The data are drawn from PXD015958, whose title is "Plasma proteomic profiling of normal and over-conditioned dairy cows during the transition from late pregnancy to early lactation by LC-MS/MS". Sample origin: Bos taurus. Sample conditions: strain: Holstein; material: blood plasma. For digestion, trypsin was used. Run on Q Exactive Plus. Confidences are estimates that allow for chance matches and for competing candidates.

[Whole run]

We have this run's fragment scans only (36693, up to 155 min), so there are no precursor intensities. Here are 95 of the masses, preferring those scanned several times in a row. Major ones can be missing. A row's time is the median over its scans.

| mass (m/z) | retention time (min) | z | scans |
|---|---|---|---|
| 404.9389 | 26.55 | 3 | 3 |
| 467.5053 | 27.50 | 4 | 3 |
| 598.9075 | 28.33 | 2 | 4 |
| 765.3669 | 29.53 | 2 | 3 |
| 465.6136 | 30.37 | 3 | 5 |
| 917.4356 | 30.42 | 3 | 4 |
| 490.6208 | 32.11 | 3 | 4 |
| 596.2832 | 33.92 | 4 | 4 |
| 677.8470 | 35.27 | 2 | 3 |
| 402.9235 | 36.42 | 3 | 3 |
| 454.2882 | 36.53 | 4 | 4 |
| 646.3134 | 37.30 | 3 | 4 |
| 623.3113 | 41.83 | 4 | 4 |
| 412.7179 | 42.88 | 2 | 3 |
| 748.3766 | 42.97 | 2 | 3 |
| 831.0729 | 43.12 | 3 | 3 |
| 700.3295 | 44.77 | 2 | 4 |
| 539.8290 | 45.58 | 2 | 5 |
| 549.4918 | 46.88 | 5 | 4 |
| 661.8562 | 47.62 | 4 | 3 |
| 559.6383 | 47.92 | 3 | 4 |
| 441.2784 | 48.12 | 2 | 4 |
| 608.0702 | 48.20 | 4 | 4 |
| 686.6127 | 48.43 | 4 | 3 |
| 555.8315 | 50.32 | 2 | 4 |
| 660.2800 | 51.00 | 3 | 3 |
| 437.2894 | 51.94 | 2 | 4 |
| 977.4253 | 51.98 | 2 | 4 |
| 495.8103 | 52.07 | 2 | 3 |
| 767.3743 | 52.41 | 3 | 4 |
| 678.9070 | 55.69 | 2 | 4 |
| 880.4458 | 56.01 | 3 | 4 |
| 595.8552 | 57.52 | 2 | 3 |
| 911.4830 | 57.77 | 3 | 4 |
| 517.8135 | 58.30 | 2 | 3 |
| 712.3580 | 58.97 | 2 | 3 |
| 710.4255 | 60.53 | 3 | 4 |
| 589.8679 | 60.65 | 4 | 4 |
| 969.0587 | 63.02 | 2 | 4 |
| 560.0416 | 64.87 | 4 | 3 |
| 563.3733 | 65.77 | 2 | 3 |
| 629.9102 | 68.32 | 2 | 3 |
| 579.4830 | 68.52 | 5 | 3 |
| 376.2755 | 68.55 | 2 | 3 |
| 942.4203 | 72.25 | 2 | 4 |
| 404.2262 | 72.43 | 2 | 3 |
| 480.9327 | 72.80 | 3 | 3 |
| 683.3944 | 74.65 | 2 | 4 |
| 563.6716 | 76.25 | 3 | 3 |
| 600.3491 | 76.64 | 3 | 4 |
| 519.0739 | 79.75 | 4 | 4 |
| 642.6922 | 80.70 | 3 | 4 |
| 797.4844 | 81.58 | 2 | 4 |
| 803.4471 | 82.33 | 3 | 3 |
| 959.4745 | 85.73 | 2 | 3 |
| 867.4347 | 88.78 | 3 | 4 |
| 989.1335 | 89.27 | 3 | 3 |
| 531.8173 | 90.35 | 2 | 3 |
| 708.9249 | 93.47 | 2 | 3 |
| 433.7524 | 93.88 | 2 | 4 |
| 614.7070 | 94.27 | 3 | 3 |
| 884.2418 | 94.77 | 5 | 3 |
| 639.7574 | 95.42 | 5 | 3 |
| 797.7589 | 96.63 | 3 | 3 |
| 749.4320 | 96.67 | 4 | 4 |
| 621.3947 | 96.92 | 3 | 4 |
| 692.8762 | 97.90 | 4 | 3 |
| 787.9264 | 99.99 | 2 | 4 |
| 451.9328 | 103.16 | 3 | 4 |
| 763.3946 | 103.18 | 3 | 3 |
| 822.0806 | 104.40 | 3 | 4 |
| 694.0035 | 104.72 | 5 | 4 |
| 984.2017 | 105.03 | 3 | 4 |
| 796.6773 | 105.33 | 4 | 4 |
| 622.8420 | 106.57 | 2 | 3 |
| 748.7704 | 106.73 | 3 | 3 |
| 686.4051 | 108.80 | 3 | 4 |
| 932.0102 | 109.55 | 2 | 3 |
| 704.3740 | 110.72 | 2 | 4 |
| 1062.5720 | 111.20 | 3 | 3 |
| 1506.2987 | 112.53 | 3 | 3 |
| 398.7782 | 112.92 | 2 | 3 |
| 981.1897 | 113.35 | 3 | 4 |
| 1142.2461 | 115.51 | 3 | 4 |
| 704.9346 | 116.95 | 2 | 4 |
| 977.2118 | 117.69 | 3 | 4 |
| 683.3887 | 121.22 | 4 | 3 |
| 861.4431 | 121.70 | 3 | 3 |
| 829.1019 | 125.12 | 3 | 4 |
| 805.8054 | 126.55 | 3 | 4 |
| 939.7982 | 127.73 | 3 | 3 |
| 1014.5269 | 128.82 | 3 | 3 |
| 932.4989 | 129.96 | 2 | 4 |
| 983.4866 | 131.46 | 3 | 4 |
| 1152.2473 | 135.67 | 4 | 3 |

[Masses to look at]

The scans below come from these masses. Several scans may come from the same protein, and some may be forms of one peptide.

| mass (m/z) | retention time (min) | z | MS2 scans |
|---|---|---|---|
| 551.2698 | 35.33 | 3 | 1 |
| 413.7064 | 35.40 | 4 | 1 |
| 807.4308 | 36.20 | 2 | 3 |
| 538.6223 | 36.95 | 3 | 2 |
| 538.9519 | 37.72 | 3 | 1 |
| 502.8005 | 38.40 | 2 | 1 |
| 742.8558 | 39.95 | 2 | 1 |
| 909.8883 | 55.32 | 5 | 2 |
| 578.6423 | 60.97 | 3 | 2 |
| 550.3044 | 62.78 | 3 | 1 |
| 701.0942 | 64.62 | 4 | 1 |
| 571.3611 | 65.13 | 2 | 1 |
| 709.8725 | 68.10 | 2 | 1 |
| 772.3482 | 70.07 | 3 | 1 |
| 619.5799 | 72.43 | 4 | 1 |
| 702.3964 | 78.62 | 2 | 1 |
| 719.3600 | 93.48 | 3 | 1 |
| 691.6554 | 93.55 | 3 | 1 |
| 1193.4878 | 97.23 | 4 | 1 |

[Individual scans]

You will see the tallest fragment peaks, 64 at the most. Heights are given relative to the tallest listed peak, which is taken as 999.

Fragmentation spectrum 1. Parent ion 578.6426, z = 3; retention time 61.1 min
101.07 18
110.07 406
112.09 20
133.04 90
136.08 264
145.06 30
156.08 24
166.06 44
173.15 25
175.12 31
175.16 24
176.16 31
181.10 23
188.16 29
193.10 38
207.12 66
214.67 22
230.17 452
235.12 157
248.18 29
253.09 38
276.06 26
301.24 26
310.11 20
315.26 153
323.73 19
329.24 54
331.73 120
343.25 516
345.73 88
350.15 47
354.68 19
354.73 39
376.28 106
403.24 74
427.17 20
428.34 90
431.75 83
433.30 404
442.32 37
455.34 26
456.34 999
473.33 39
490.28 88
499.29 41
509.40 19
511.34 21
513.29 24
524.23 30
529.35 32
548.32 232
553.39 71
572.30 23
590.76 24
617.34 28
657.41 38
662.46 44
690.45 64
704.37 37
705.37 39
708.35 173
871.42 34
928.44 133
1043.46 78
Call: [TMT6plex]-LIPHN[Deamidated]GYC[Carbamidomethyl]DGK[TMT6plex] at M+1
Chance of being right: 90%
Fragment matches:
110.07,Imm-H
133.04,Imm-C(cam)
136.08,Imm-Y
207.12,PH-CO internal
230.17,intact tag
235.12,PH internal
253.09,HN[Deamidated] internal
276.06,C[Carbamidomethyl]D internal
310.11,HN[Deamidated]G internal
315.26,a1
343.25,b1
345.73,b4(2+)
350.15,PHN[Deamidated] internal
354.68,y4(2+)
376.28,y1
403.24,b5(2+)
428.34,a2
431.75,b6(2+)
433.30,y2
456.34,b2
513.29,b7(2+)
548.32,y3
553.39,b3
572.30,prec-H2O(3+)
590.76,y8(2+)
662.46,a4
690.45,b4
708.35,y4
871.42,y5
928.44,y6
1043.46,y7

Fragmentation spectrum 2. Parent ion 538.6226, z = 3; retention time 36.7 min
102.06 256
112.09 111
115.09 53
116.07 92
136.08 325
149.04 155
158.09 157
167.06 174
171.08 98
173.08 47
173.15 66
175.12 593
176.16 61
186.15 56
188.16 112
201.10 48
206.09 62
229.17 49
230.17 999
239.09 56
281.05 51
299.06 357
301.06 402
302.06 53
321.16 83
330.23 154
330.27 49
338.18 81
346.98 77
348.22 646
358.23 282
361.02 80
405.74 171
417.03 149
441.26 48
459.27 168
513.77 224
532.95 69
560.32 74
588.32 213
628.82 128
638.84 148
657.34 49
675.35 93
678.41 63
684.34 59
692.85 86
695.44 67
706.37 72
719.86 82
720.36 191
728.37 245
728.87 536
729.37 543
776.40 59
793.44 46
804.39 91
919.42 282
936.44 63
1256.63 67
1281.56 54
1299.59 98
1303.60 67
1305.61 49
Call: [TMT6plex]-QTESEDK[TMT6plex]YR
Chance of being right: 99%
Fragment matches:
102.06,Imm-E
112.09,Imm-R-NH3
136.08,Imm-Y
158.09,y1-NH3
175.12,y1
230.17,intact tag
321.16,y2-NH3
330.23,a1
338.18,y2
348.22,y3(2+)
358.23,b1
405.74,y4(2+)
441.26,b2-H2O
459.27,b2
513.77,y6(2+)
532.95,prec-NH3(3+)
560.32,a3
588.32,b3
628.82,y8(2+)
638.84,b7(2+)
657.34,b4-H2O
675.35,b4
678.41,y3-NH3
695.44,y3
776.40,a5
793.44,y4-NH3
804.39,b5
919.42,b6
1256.63,y8

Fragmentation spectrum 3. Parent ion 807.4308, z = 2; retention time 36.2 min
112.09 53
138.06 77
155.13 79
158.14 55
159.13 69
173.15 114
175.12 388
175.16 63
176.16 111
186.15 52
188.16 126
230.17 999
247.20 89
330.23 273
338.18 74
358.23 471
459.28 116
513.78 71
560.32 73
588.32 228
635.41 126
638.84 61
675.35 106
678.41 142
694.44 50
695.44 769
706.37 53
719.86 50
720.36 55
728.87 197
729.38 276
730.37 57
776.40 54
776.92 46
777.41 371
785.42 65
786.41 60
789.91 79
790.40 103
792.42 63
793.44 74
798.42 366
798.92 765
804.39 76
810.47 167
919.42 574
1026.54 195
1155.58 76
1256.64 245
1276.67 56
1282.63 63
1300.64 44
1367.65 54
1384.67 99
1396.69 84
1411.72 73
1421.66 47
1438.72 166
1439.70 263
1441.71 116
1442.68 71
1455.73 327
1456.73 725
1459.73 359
The same neutral mass as scan 2, in a different charge state. Recurring here: scan 2's b5, b6, b7(2+), y1, y2, y3, y6(2+) and y8.
Call: [TMT6plex]-QTESEDK[TMT6plex]YR
Chance of being right: 99%
Fragment matches:
112.09,Imm-R-NH3
175.12,y1
230.17,intact tag
330.23,a1
338.18,y2
358.23,b1
459.28,b2
513.78,y6(2+)
560.32,a3
588.32,b3
638.84,b7(2+)
675.35,b4
678.41,y3-NH3
695.44,y3
720.36,b8(2+)
793.44,y4-NH3
798.42,prec-H2O(2+)
798.92,prec-NH3(2+)
804.39,b5
810.47,y4
919.42,b6
1026.54,y6
1155.58,y7
1256.64,y8
1276.67,b7

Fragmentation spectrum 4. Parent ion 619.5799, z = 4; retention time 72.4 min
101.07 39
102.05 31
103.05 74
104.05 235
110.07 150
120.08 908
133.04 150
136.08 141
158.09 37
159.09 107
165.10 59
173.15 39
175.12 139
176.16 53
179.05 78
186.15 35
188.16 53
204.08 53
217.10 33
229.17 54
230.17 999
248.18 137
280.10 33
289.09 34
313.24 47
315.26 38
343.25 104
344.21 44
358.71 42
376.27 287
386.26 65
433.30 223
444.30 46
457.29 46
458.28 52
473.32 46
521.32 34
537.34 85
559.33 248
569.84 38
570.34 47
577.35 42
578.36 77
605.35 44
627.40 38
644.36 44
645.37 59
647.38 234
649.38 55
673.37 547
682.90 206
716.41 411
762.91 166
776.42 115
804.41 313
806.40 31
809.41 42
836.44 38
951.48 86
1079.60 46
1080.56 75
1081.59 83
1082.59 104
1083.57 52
Call: [TMT6plex]-ITDNMFC[Carbamidomethyl]AGYK[TMT6plex]PGEGK[TMT6plex]
Chance of being right: 99%
Fragment matches:
102.05,Imm-E
104.05,Imm-M
120.08,Imm-F
133.04,Imm-C(cam)
136.08,Imm-Y
230.17,intact tag
289.09,C[Carbamidomethyl]AG internal
315.26,a1
343.25,b1
358.71,y5(2+)
376.27,y1
433.30,y2
444.30,b2
521.32,YK[TMT6plex] internal
537.34,y6(2+)
559.33,b3
645.37,a4
647.38,y8(2+)
649.38,AGYK[TMT6plex] internal
673.37,b4
682.90,y9(2+)
716.41,y5
762.91,y10(2+)
776.42,a5
804.41,b5
836.44,y11(2+)
951.48,b6

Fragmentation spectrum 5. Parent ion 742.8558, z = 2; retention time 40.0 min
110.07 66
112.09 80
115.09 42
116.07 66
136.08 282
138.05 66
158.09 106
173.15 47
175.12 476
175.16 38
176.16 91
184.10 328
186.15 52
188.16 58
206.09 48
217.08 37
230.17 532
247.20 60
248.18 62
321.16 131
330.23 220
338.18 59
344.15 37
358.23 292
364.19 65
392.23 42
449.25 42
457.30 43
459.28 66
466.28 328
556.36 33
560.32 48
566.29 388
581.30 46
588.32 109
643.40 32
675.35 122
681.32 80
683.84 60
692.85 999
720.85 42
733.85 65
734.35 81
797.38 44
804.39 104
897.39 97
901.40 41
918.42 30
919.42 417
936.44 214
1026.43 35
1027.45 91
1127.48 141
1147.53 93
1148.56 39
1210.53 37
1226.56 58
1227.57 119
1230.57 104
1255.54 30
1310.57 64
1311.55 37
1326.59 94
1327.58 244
Compared with scan 2, the neutral mass is about 129.15 Da lighter. The peaks in common include that scan's b1, b2, b3, b4, b5, b6, y1 and y2. Shifted by that mass: that scan's y3 to 566.29, y8 to 1127.48.
Call: [TMT6plex]-QTESEDK[Succinyl]YR
Chance of being right: 90%
Fragment matches:
112.09,Imm-R-NH3
136.08,Imm-Y
158.09,y1-NH3
175.12,y1
217.08,ES internal
230.17,intact tag
321.16,y2-NH3
330.23,a1
338.18,y2
344.15,DK[Succinyl] internal
358.23,b1
459.28,b2
560.32,a3
566.29,y3
588.32,b3
675.35,b4
681.32,y4
733.85,prec-H2O(2+)
734.35,prec-H2O(2+) M+1
804.39,b5
897.39,y6
901.40,b6-H2O
919.42,b6
1026.43,y7
1127.48,y8
1147.53,b7

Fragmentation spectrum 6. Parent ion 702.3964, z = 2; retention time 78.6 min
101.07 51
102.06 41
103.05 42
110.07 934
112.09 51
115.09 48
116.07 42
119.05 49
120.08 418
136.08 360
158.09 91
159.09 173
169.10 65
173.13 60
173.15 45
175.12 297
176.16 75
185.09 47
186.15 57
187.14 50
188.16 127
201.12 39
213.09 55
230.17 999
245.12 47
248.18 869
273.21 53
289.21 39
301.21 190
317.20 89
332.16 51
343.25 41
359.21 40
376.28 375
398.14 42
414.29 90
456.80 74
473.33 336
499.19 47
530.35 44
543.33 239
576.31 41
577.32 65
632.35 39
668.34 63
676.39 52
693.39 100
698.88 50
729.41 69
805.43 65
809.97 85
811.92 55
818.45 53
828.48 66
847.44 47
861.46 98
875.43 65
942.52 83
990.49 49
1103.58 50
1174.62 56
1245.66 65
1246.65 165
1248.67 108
Call: [TMT6plex]-ALEWVGGISSR
Chance of being right: 99%
Fragment matches:
102.06,Imm-E
112.09,Imm-R-NH3
158.09,y1-NH3
159.09,Imm-W
175.12,y1
230.17,intact tag
245.12,y2-NH3
273.21,a1
301.21,b1
332.16,y3-NH3
414.29,b2
543.33,b3
576.31,y6
693.39,prec-H2O(2+)
729.41,b4
828.48,b5
861.46,y8
942.52,b7
990.49,y9
1103.58,y10

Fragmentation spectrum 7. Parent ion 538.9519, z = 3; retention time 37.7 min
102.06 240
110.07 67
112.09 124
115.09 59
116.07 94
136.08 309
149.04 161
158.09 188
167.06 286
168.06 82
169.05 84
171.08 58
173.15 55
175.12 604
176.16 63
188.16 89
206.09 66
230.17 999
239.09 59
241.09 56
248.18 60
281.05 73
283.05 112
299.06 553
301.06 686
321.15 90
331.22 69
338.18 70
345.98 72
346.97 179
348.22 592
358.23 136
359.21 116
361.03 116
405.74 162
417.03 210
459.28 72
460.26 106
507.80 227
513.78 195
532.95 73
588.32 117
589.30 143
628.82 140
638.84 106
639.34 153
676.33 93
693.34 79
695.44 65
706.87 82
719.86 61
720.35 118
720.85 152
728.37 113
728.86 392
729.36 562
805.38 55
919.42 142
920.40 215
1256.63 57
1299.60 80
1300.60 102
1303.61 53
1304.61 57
Relative to scan 3, this peptide measures about 0.99 Da heavier. Shared peaks include that scan's y1, y2, y3, y6(2+) and y8. Moved by the same mass: scan 3's b1 to 359.21, b2 to 460.26, b3 to 589.30, b4 to 676.33, b5 to 805.38.
Call: [TMT6plex]-Q[Deamidated]TESEDK[TMT6plex]YR
Chance of being right: 98%
Fragment matches:
102.06,Imm-E
112.09,Imm-R-NH3
136.08,Imm-Y
158.09,y1-NH3
175.12,y1
230.17,intact tag
321.15,y2-NH3
331.22,a1
338.18,y2
348.22,y3(2+)
359.21,b1
405.74,y4(2+)
460.26,b2
513.78,y6(2+)
532.95,prec-H2O(3+)
589.30,b3
628.82,y8(2+)
639.34,b7(2+)
676.33,b4
695.44,y3
720.85,b8(2+)
805.38,b5
920.40,b6
1256.63,y8

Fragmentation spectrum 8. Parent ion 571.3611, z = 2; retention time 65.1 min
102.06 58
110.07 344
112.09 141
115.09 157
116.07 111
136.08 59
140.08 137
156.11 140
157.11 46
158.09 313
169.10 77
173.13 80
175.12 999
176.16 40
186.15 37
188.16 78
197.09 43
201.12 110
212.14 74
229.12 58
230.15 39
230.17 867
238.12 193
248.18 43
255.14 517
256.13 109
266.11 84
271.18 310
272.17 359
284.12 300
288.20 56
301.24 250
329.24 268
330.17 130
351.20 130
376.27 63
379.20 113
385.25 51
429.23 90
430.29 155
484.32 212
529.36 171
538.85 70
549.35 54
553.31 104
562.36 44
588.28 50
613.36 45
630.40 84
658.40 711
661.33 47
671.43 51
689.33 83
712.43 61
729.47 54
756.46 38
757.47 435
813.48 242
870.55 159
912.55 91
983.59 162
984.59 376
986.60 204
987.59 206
Call: [TMT6plex]-VTVEVIPR
Chance of being right: 99%
Fragment matches:
102.06,Imm-E
112.09,Imm-R-NH3
157.11,y1-H2O
158.09,y1-NH3
173.13,TV-CO internal
175.12,y1
201.12,TV internal
229.12,VE internal
230.17,intact tag
255.14,y2-NH3
272.17,y2
301.24,a1
329.24,b1
330.17,TVE internal
385.25,y3
429.23,TVEV internal
430.29,b2
484.32,y4
529.36,b3
562.36,prec-H2O(2+)
613.36,y5
630.40,a4
658.40,b4
712.43,y6
729.47,a5
757.47,b5
813.48,y7
870.55,b6

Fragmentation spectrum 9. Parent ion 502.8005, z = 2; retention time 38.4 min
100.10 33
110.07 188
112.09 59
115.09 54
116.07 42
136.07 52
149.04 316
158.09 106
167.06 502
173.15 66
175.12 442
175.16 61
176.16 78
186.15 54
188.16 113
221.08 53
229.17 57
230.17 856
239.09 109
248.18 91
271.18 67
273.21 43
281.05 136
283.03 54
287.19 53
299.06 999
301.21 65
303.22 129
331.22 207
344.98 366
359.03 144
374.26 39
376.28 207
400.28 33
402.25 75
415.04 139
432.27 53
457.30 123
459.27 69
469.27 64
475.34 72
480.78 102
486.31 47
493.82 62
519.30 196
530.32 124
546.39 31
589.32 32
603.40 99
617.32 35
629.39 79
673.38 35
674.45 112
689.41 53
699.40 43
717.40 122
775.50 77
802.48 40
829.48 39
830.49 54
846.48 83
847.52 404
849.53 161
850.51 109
Call: [TMT6plex]-TTSPTLR
Chance of being right: 95%
Fragment matches:
112.09,Imm-R-NH3
158.09,y1-NH3
175.12,y1
230.17,intact tag
271.18,y2-NH3
303.22,a1
331.22,b1
432.27,b2
469.27,y4-NH3
486.31,y4
519.30,b3
699.40,b5-H2O
717.40,b5
802.48,a6
830.49,b6

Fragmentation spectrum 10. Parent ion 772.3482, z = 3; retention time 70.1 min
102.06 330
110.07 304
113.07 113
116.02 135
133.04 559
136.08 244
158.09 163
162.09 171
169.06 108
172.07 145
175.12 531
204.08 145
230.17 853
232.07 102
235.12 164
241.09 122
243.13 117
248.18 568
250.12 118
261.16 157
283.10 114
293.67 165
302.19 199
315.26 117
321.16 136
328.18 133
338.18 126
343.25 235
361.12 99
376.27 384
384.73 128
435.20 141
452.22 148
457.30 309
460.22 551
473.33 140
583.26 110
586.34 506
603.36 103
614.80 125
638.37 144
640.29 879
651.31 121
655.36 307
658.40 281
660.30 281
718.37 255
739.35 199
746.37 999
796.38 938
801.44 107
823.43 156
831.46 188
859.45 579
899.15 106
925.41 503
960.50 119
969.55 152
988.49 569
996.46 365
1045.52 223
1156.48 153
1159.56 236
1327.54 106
Call: [TMT6plex]-LNEC[Carbamidomethyl]LEGNC[Carbamidomethyl]AEGVGMNYR
Chance of being right: 90%
Fragment matches:
102.06,Imm-E
133.04,Imm-C(cam)
136.08,Imm-Y
158.09,y1-NH3
172.07,GN internal
175.12,y1
204.08,C[Carbamidomethyl]A-CO internal
230.17,intact tag
232.07,C[Carbamidomethyl]A internal
243.13,LE internal
315.26,a1
321.16,y2-NH3
338.18,y2
343.25,b1
361.12,C[Carbamidomethyl]AE internal
435.20,y3-NH3
452.22,y3
457.30,b2
583.26,y4
586.34,b3
640.29,y5
718.37,a4
739.35,y6
746.37,b4
796.38,y7
831.46,a5
859.45,b5
925.41,y8
960.50,a6
988.49,b6
996.46,y9
1045.52,b7
1156.48,y10
1159.56,b8
1327.54,y12

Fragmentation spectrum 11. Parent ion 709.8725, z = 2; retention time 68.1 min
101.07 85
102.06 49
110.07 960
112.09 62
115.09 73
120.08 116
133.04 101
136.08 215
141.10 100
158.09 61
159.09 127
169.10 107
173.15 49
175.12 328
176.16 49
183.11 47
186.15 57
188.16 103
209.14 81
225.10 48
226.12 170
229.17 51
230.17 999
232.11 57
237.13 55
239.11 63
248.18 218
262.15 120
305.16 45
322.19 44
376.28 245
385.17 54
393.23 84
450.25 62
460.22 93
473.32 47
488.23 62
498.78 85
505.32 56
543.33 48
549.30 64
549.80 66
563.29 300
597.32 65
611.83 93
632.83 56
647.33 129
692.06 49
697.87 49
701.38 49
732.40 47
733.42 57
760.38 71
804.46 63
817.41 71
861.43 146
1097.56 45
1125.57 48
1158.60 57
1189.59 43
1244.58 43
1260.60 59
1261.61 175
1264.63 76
Call: [TMT6plex]-YGFYTHVFR
Chance of being right: 99%
Fragment matches:
110.07,Imm-H
112.09,Imm-R-NH3
120.08,Imm-F
136.08,Imm-Y
158.09,y1-NH3
175.12,y1
230.17,intact tag
305.16,y2-NH3
322.19,y2
393.23,b1
450.25,b2
597.32,b3
760.38,b4
861.43,b5
1097.56,b7

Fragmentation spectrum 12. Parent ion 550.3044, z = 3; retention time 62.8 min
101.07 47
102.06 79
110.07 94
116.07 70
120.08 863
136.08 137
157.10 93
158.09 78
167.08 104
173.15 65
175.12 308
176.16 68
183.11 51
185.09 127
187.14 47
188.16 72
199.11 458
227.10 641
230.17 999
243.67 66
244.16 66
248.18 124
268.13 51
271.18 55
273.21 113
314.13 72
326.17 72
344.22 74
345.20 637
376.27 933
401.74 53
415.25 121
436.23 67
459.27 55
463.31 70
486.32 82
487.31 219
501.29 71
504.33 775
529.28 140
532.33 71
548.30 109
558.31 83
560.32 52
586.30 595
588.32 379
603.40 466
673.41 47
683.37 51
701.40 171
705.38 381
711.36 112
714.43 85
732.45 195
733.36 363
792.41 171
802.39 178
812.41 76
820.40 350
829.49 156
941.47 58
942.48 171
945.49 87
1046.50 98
Call: [TMT6plex]-DPSGFSPEVQK[TMT6plex]
Chance of being right: 99%
Fragment matches:
101.07,Imm-Q
102.06,Imm-E
120.08,Imm-F
157.10,PS-CO internal
167.08,PS-H2O internal
185.09,PS internal
199.11,PE-CO internal
227.10,PE internal
230.17,intact tag
244.16,y2-NH3(2+)
314.13,SPE internal
326.17,PEV internal
345.20,b1
376.27,y1
415.25,y5(2+)
486.32,y2-H2O
487.31,y2-NH3
501.29,a3
504.33,y2
529.28,b3
558.31,a4
586.30,b4
603.40,y3
705.38,a5
714.43,y4-H2O
732.45,y4
733.36,b5
792.41,a6
802.39,b6-H2O
820.40,b6
829.49,y5
1046.50,b8

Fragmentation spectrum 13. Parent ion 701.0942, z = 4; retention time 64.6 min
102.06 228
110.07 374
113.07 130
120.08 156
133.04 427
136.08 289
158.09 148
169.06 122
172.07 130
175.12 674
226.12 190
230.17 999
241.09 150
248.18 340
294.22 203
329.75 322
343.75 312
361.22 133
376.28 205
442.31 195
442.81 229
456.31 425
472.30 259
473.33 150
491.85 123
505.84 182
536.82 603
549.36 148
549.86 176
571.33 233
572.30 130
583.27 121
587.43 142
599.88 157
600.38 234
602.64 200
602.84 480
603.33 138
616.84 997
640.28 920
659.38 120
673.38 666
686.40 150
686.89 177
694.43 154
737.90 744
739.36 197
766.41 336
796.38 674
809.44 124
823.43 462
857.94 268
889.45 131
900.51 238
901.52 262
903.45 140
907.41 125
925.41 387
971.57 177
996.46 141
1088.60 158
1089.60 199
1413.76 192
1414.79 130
Against scan 10, the neutral mass is about 486.32 Da heavier. Recurring here: that scan's y1, y4, y5, y7, y8 and y9.
Call: [TMT6plex]-EK[TMT6plex]LNEC[Carbamidomethyl]LEGNC[Carbamidomethyl]AEGVGMNYR
Chance of being right: 95%
Fragment matches:
102.06,Imm-E
133.04,Imm-C(cam)
136.08,Imm-Y
158.09,y1-NH3
172.07,GN internal
175.12,y1
230.17,intact tag
472.30,b4(2+)
536.82,b5(2+)
583.27,y4
616.84,b6(2+)
640.28,y5
673.38,b7(2+)
737.90,b8(2+)
766.41,b9(2+)
796.38,y7
823.43,b10(2+)
903.45,b11(2+)
907.41,y8-H2O
925.41,y8
996.46,y9

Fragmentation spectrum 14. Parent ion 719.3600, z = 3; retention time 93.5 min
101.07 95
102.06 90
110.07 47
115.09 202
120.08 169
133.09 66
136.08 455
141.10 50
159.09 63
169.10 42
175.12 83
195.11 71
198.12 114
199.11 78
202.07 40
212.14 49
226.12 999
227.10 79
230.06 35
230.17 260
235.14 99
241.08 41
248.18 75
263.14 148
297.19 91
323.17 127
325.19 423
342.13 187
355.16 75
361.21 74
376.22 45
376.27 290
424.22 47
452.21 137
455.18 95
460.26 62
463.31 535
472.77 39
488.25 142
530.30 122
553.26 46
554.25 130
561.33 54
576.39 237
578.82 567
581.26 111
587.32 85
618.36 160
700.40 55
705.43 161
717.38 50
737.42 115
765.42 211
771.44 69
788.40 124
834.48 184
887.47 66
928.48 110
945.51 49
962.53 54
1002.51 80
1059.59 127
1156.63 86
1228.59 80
Call: [TMT6plex]-MVTGFYPEDVAVEWQR
Chance of being right: 95%
Fragment matches:
101.07,Imm-Q
102.06,Imm-E
120.08,Imm-F
136.08,Imm-Y
159.09,Imm-W
175.12,y1
230.17,intact tag
361.21,b1
561.33,b3
737.42,a5
765.42,b5
788.40,y6
887.47,y7
928.48,b6
1002.51,y8
1228.59,y10

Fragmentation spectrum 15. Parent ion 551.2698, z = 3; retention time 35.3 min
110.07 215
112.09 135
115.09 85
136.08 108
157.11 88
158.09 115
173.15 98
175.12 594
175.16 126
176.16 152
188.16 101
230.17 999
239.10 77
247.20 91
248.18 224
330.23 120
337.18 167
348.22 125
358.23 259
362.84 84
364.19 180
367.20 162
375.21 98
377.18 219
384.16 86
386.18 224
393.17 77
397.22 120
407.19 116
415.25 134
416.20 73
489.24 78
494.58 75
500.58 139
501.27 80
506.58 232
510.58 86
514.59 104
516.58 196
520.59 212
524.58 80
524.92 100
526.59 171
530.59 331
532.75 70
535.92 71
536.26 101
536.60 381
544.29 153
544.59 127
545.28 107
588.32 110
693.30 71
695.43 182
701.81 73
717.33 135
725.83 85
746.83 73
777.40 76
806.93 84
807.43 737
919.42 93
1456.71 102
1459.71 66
Against scan 3, the neutral mass is about 37.94 Da heavier. Shared peaks include scan 3's b1, b3, y1 and y3. Shifted by that mass, divided by the ion's charge: that scan's y6(2+) to 532.75.
Call: [TMT6plex]-QTESEDK[TMT6plex]YR plus a calcium ion in place of two protons (+37.947 Da), site not determined
Chance of being right: 90%
Fragment matches:
112.09,Imm-R-NH3
136.08,Imm-Y
157.11,y1-H2O
158.09,y1-NH3
175.12,y1
230.17,intact tag
330.23,a1
348.22,y3(2+)
358.23,b1
416.20,y4-NH3(2+)
489.24,y5(2+)
532.75,y6(2+)
545.28,prec-H2O(3+)
588.32,b3
695.43,y3

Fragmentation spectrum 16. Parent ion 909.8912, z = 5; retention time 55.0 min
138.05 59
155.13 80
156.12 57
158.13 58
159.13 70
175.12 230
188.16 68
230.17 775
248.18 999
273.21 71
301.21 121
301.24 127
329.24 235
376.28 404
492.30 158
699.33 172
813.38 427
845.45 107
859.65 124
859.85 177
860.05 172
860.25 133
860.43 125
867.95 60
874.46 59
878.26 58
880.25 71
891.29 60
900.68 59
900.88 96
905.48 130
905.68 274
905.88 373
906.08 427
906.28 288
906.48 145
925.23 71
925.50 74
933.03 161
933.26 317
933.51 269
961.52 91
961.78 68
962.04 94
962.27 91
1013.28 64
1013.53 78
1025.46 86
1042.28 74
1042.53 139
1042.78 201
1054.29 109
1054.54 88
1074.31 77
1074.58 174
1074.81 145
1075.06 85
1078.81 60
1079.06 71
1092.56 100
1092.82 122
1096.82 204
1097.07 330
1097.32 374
Call: none found

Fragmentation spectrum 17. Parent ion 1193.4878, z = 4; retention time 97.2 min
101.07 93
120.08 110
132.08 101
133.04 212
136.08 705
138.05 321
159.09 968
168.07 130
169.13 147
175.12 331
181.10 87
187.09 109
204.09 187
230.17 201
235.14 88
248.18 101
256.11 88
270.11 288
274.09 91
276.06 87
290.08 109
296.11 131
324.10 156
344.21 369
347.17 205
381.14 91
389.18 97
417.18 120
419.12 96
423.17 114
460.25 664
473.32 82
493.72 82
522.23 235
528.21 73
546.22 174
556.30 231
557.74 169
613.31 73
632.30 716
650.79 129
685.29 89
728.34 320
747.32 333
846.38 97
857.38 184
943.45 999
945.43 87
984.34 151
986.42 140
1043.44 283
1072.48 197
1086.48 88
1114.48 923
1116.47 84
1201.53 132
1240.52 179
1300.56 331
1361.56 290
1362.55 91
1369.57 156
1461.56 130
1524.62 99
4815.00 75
Call: [TMT6plex]-NPDGDEEGAWC[Carbamidomethyl]YVADQPGDFEYC[Carbamidomethyl]DLNYC[Carbamidomethyl]EEPVDGDLGDR
Chance of being right: 99%
Fragment matches:
101.07,Imm-Q
120.08,Imm-F
133.04,Imm-C(cam)
136.08,Imm-Y
159.09,Imm-W
175.12,y1
230.17,intact tag
270.11,PDG internal
276.06,C[Carbamidomethyl]D internal
290.08,C[Carbamidomethyl]E internal
296.11,C[Carbamidomethyl]Y-CO internal
324.10,C[Carbamidomethyl]Y internal
344.21,b1
347.17,y3
417.18,PGDF internal
419.12,C[Carbamidomethyl]EE internal
423.17,C[Carbamidomethyl]YV internal
460.25,y4
546.22,PGDFE internal
556.30,b3
613.31,b4
632.30,y6
728.34,b5
747.32,y7
846.38,y8
857.38,b6
943.45,y9
986.42,b7
1043.44,b8
1072.48,y10
1114.48,b9
1201.53,y11
1300.56,b10
1361.56,y12
1524.62,y13

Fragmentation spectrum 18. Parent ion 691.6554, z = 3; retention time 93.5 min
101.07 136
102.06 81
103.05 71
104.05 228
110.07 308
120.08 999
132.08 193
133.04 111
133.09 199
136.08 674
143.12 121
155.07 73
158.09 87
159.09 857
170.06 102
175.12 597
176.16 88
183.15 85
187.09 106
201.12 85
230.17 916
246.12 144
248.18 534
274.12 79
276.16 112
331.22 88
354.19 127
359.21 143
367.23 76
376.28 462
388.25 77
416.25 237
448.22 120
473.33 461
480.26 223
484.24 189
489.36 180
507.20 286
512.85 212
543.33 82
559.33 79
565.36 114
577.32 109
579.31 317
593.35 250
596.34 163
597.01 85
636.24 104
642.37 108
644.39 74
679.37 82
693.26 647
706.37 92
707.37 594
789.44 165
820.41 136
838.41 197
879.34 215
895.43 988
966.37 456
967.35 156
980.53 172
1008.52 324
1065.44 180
Call: [TMT6plex]-WYQMGIVSWGEGC[Carbamidomethyl]DR
Chance of being right: 99%
Fragment matches:
101.07,Imm-Q
102.06,Imm-E
104.05,Imm-M
133.04,Imm-C(cam)
136.08,Imm-Y
158.09,y1-NH3
159.09,Imm-W
175.12,y1
230.17,intact tag
246.12,SW-CO internal
274.12,SW internal
388.25,a1
416.25,b1
507.20,y4
579.31,b2
636.24,y5
679.37,a3
693.26,y6
707.37,b3
838.41,b4
879.34,y7
895.43,b5
966.37,y8
1008.52,b6
1065.44,y9

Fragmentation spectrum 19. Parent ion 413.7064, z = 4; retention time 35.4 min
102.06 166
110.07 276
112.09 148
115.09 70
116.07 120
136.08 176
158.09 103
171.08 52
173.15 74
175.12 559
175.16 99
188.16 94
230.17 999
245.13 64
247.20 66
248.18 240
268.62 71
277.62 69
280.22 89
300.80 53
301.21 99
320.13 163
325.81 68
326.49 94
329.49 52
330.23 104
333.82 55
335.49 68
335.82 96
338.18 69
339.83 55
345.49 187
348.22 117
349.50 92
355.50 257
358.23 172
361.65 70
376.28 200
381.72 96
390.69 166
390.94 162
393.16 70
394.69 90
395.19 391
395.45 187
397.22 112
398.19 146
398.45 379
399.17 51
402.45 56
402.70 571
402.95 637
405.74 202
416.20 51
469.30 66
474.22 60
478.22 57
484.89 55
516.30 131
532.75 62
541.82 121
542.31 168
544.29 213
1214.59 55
The same neutral mass as scan 15, at another charge and at about the same time. Recurring here: that scan's b1, y1, y3(2+) and y6(2+).
Call: [TMT6plex]-QTESEDK[TMT6plex]YR with a calcium ion in place of two protons (+37.947 Da) (unlocalised)
Chance of being right: 90%
Fragment matches:
102.06,Imm-E
112.09,Imm-R-NH3
136.08,Imm-Y
158.09,y1-NH3
175.12,y1
230.17,intact tag
326.49,y5(3+)
330.23,a1
338.18,y2
348.22,y3(2+)
355.50,y6(3+)
358.23,b1
416.20,y4-NH3(2+)
532.75,y6(2+)

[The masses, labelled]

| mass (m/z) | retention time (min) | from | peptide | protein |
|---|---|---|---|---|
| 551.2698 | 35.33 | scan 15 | [TMT6plex]-QTESEDK[TMT6plex]YR with a calcium ion in place of two protons (+37.947 Da); the site is not settled | Ig-like domain-containing protein (A0AAA9T0J6) |
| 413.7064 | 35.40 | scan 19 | [TMT6plex]-QTESEDK[TMT6plex]YR with a calcium ion in place of two protons (+37.947 Da) (unlocalised) | Ig-like domain-containing protein (A0AAA9T0J6) |
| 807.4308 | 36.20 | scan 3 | [TMT6plex]-QTESEDK[TMT6plex]YR | Ig-like domain-containing protein (A0AAA9T0J6) |
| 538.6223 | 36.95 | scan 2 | [TMT6plex]-QTESEDK[TMT6plex]YR | Ig-like domain-containing protein (A0AAA9T0J6) |
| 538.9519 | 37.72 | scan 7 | [TMT6plex]-Q[Deamidated]TESEDK[TMT6plex]YR | Ig-like domain-containing protein (A0AAA9T0J6) |
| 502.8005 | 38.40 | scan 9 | [TMT6plex]-TTSPTLR | F2 |
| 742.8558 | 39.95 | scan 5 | [TMT6plex]-QTESEDK[Succinyl]YR | Ig-like domain-containing protein (A0AAA9T0J6) |
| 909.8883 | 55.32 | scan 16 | unknown | - |
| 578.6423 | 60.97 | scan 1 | [TMT6plex]-LIPHN[Deamidated]GYC[Carbamidomethyl]DGK[TMT6plex] at M+1 | RBP4 |
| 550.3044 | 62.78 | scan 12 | [TMT6plex]-DPSGFSPEVQK[TMT6plex] | RBP4 |
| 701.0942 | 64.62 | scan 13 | [TMT6plex]-EK[TMT6plex]LNEC[Carbamidomethyl]LEGNC[Carbamidomethyl]AEGVGMNYR | F2 |
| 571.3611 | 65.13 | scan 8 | [TMT6plex]-VTVEVIPR | F2 |
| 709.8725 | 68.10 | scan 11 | [TMT6plex]-YGFYTHVFR | F2 |
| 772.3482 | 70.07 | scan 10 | [TMT6plex]-LNEC[Carbamidomethyl]LEGNC[Carbamidomethyl]AEGVGMNYR | F2 |
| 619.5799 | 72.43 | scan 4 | [TMT6plex]-ITDNMFC[Carbamidomethyl]AGYK[TMT6plex]PGEGK[TMT6plex] | F2 |
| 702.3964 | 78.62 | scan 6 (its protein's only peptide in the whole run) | [TMT6plex]-ALEWVGGISSR | Ig heavy chain variable region (A0A6B9SBD0) (rests on one peptide) |
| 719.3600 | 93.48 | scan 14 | [TMT6plex]-MVTGFYPEDVAVEWQR | Ig-like domain-containing protein (A0AAA9T0J6) |
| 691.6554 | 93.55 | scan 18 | [TMT6plex]-WYQMGIVSWGEGC[Carbamidomethyl]DR | F2 |
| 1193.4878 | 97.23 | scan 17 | [TMT6plex]-NPDGDEEGAWC[Carbamidomethyl]YVADQPGDFEYC[Carbamidomethyl]DLNYC[Carbamidomethyl]EEPVDGDLGDR | F2 |

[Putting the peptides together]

- Scans 1 and 12: 2 peptides of Retinol-binding protein 4 (RBP4, P18902). These scans cover residues 140-150 and 167-177 of its 183 residues.
- Scans 2, 3, 5, 7, 14, 15 and 19: 2 peptides of Ig-like domain-containing protein (A0AAA9T0J6). These scans cover residues 213-228 and 231-239 of its 364 residues.
- Scans 4, 8, 9, 10, 11, 13, 17 and 18: 8 peptides of Prothrombin (F2, P00735). These scans cover residues 99-118, 172-178, 192-199, 265-303, 547-562, 585-599 and 603-611 of its 625 residues.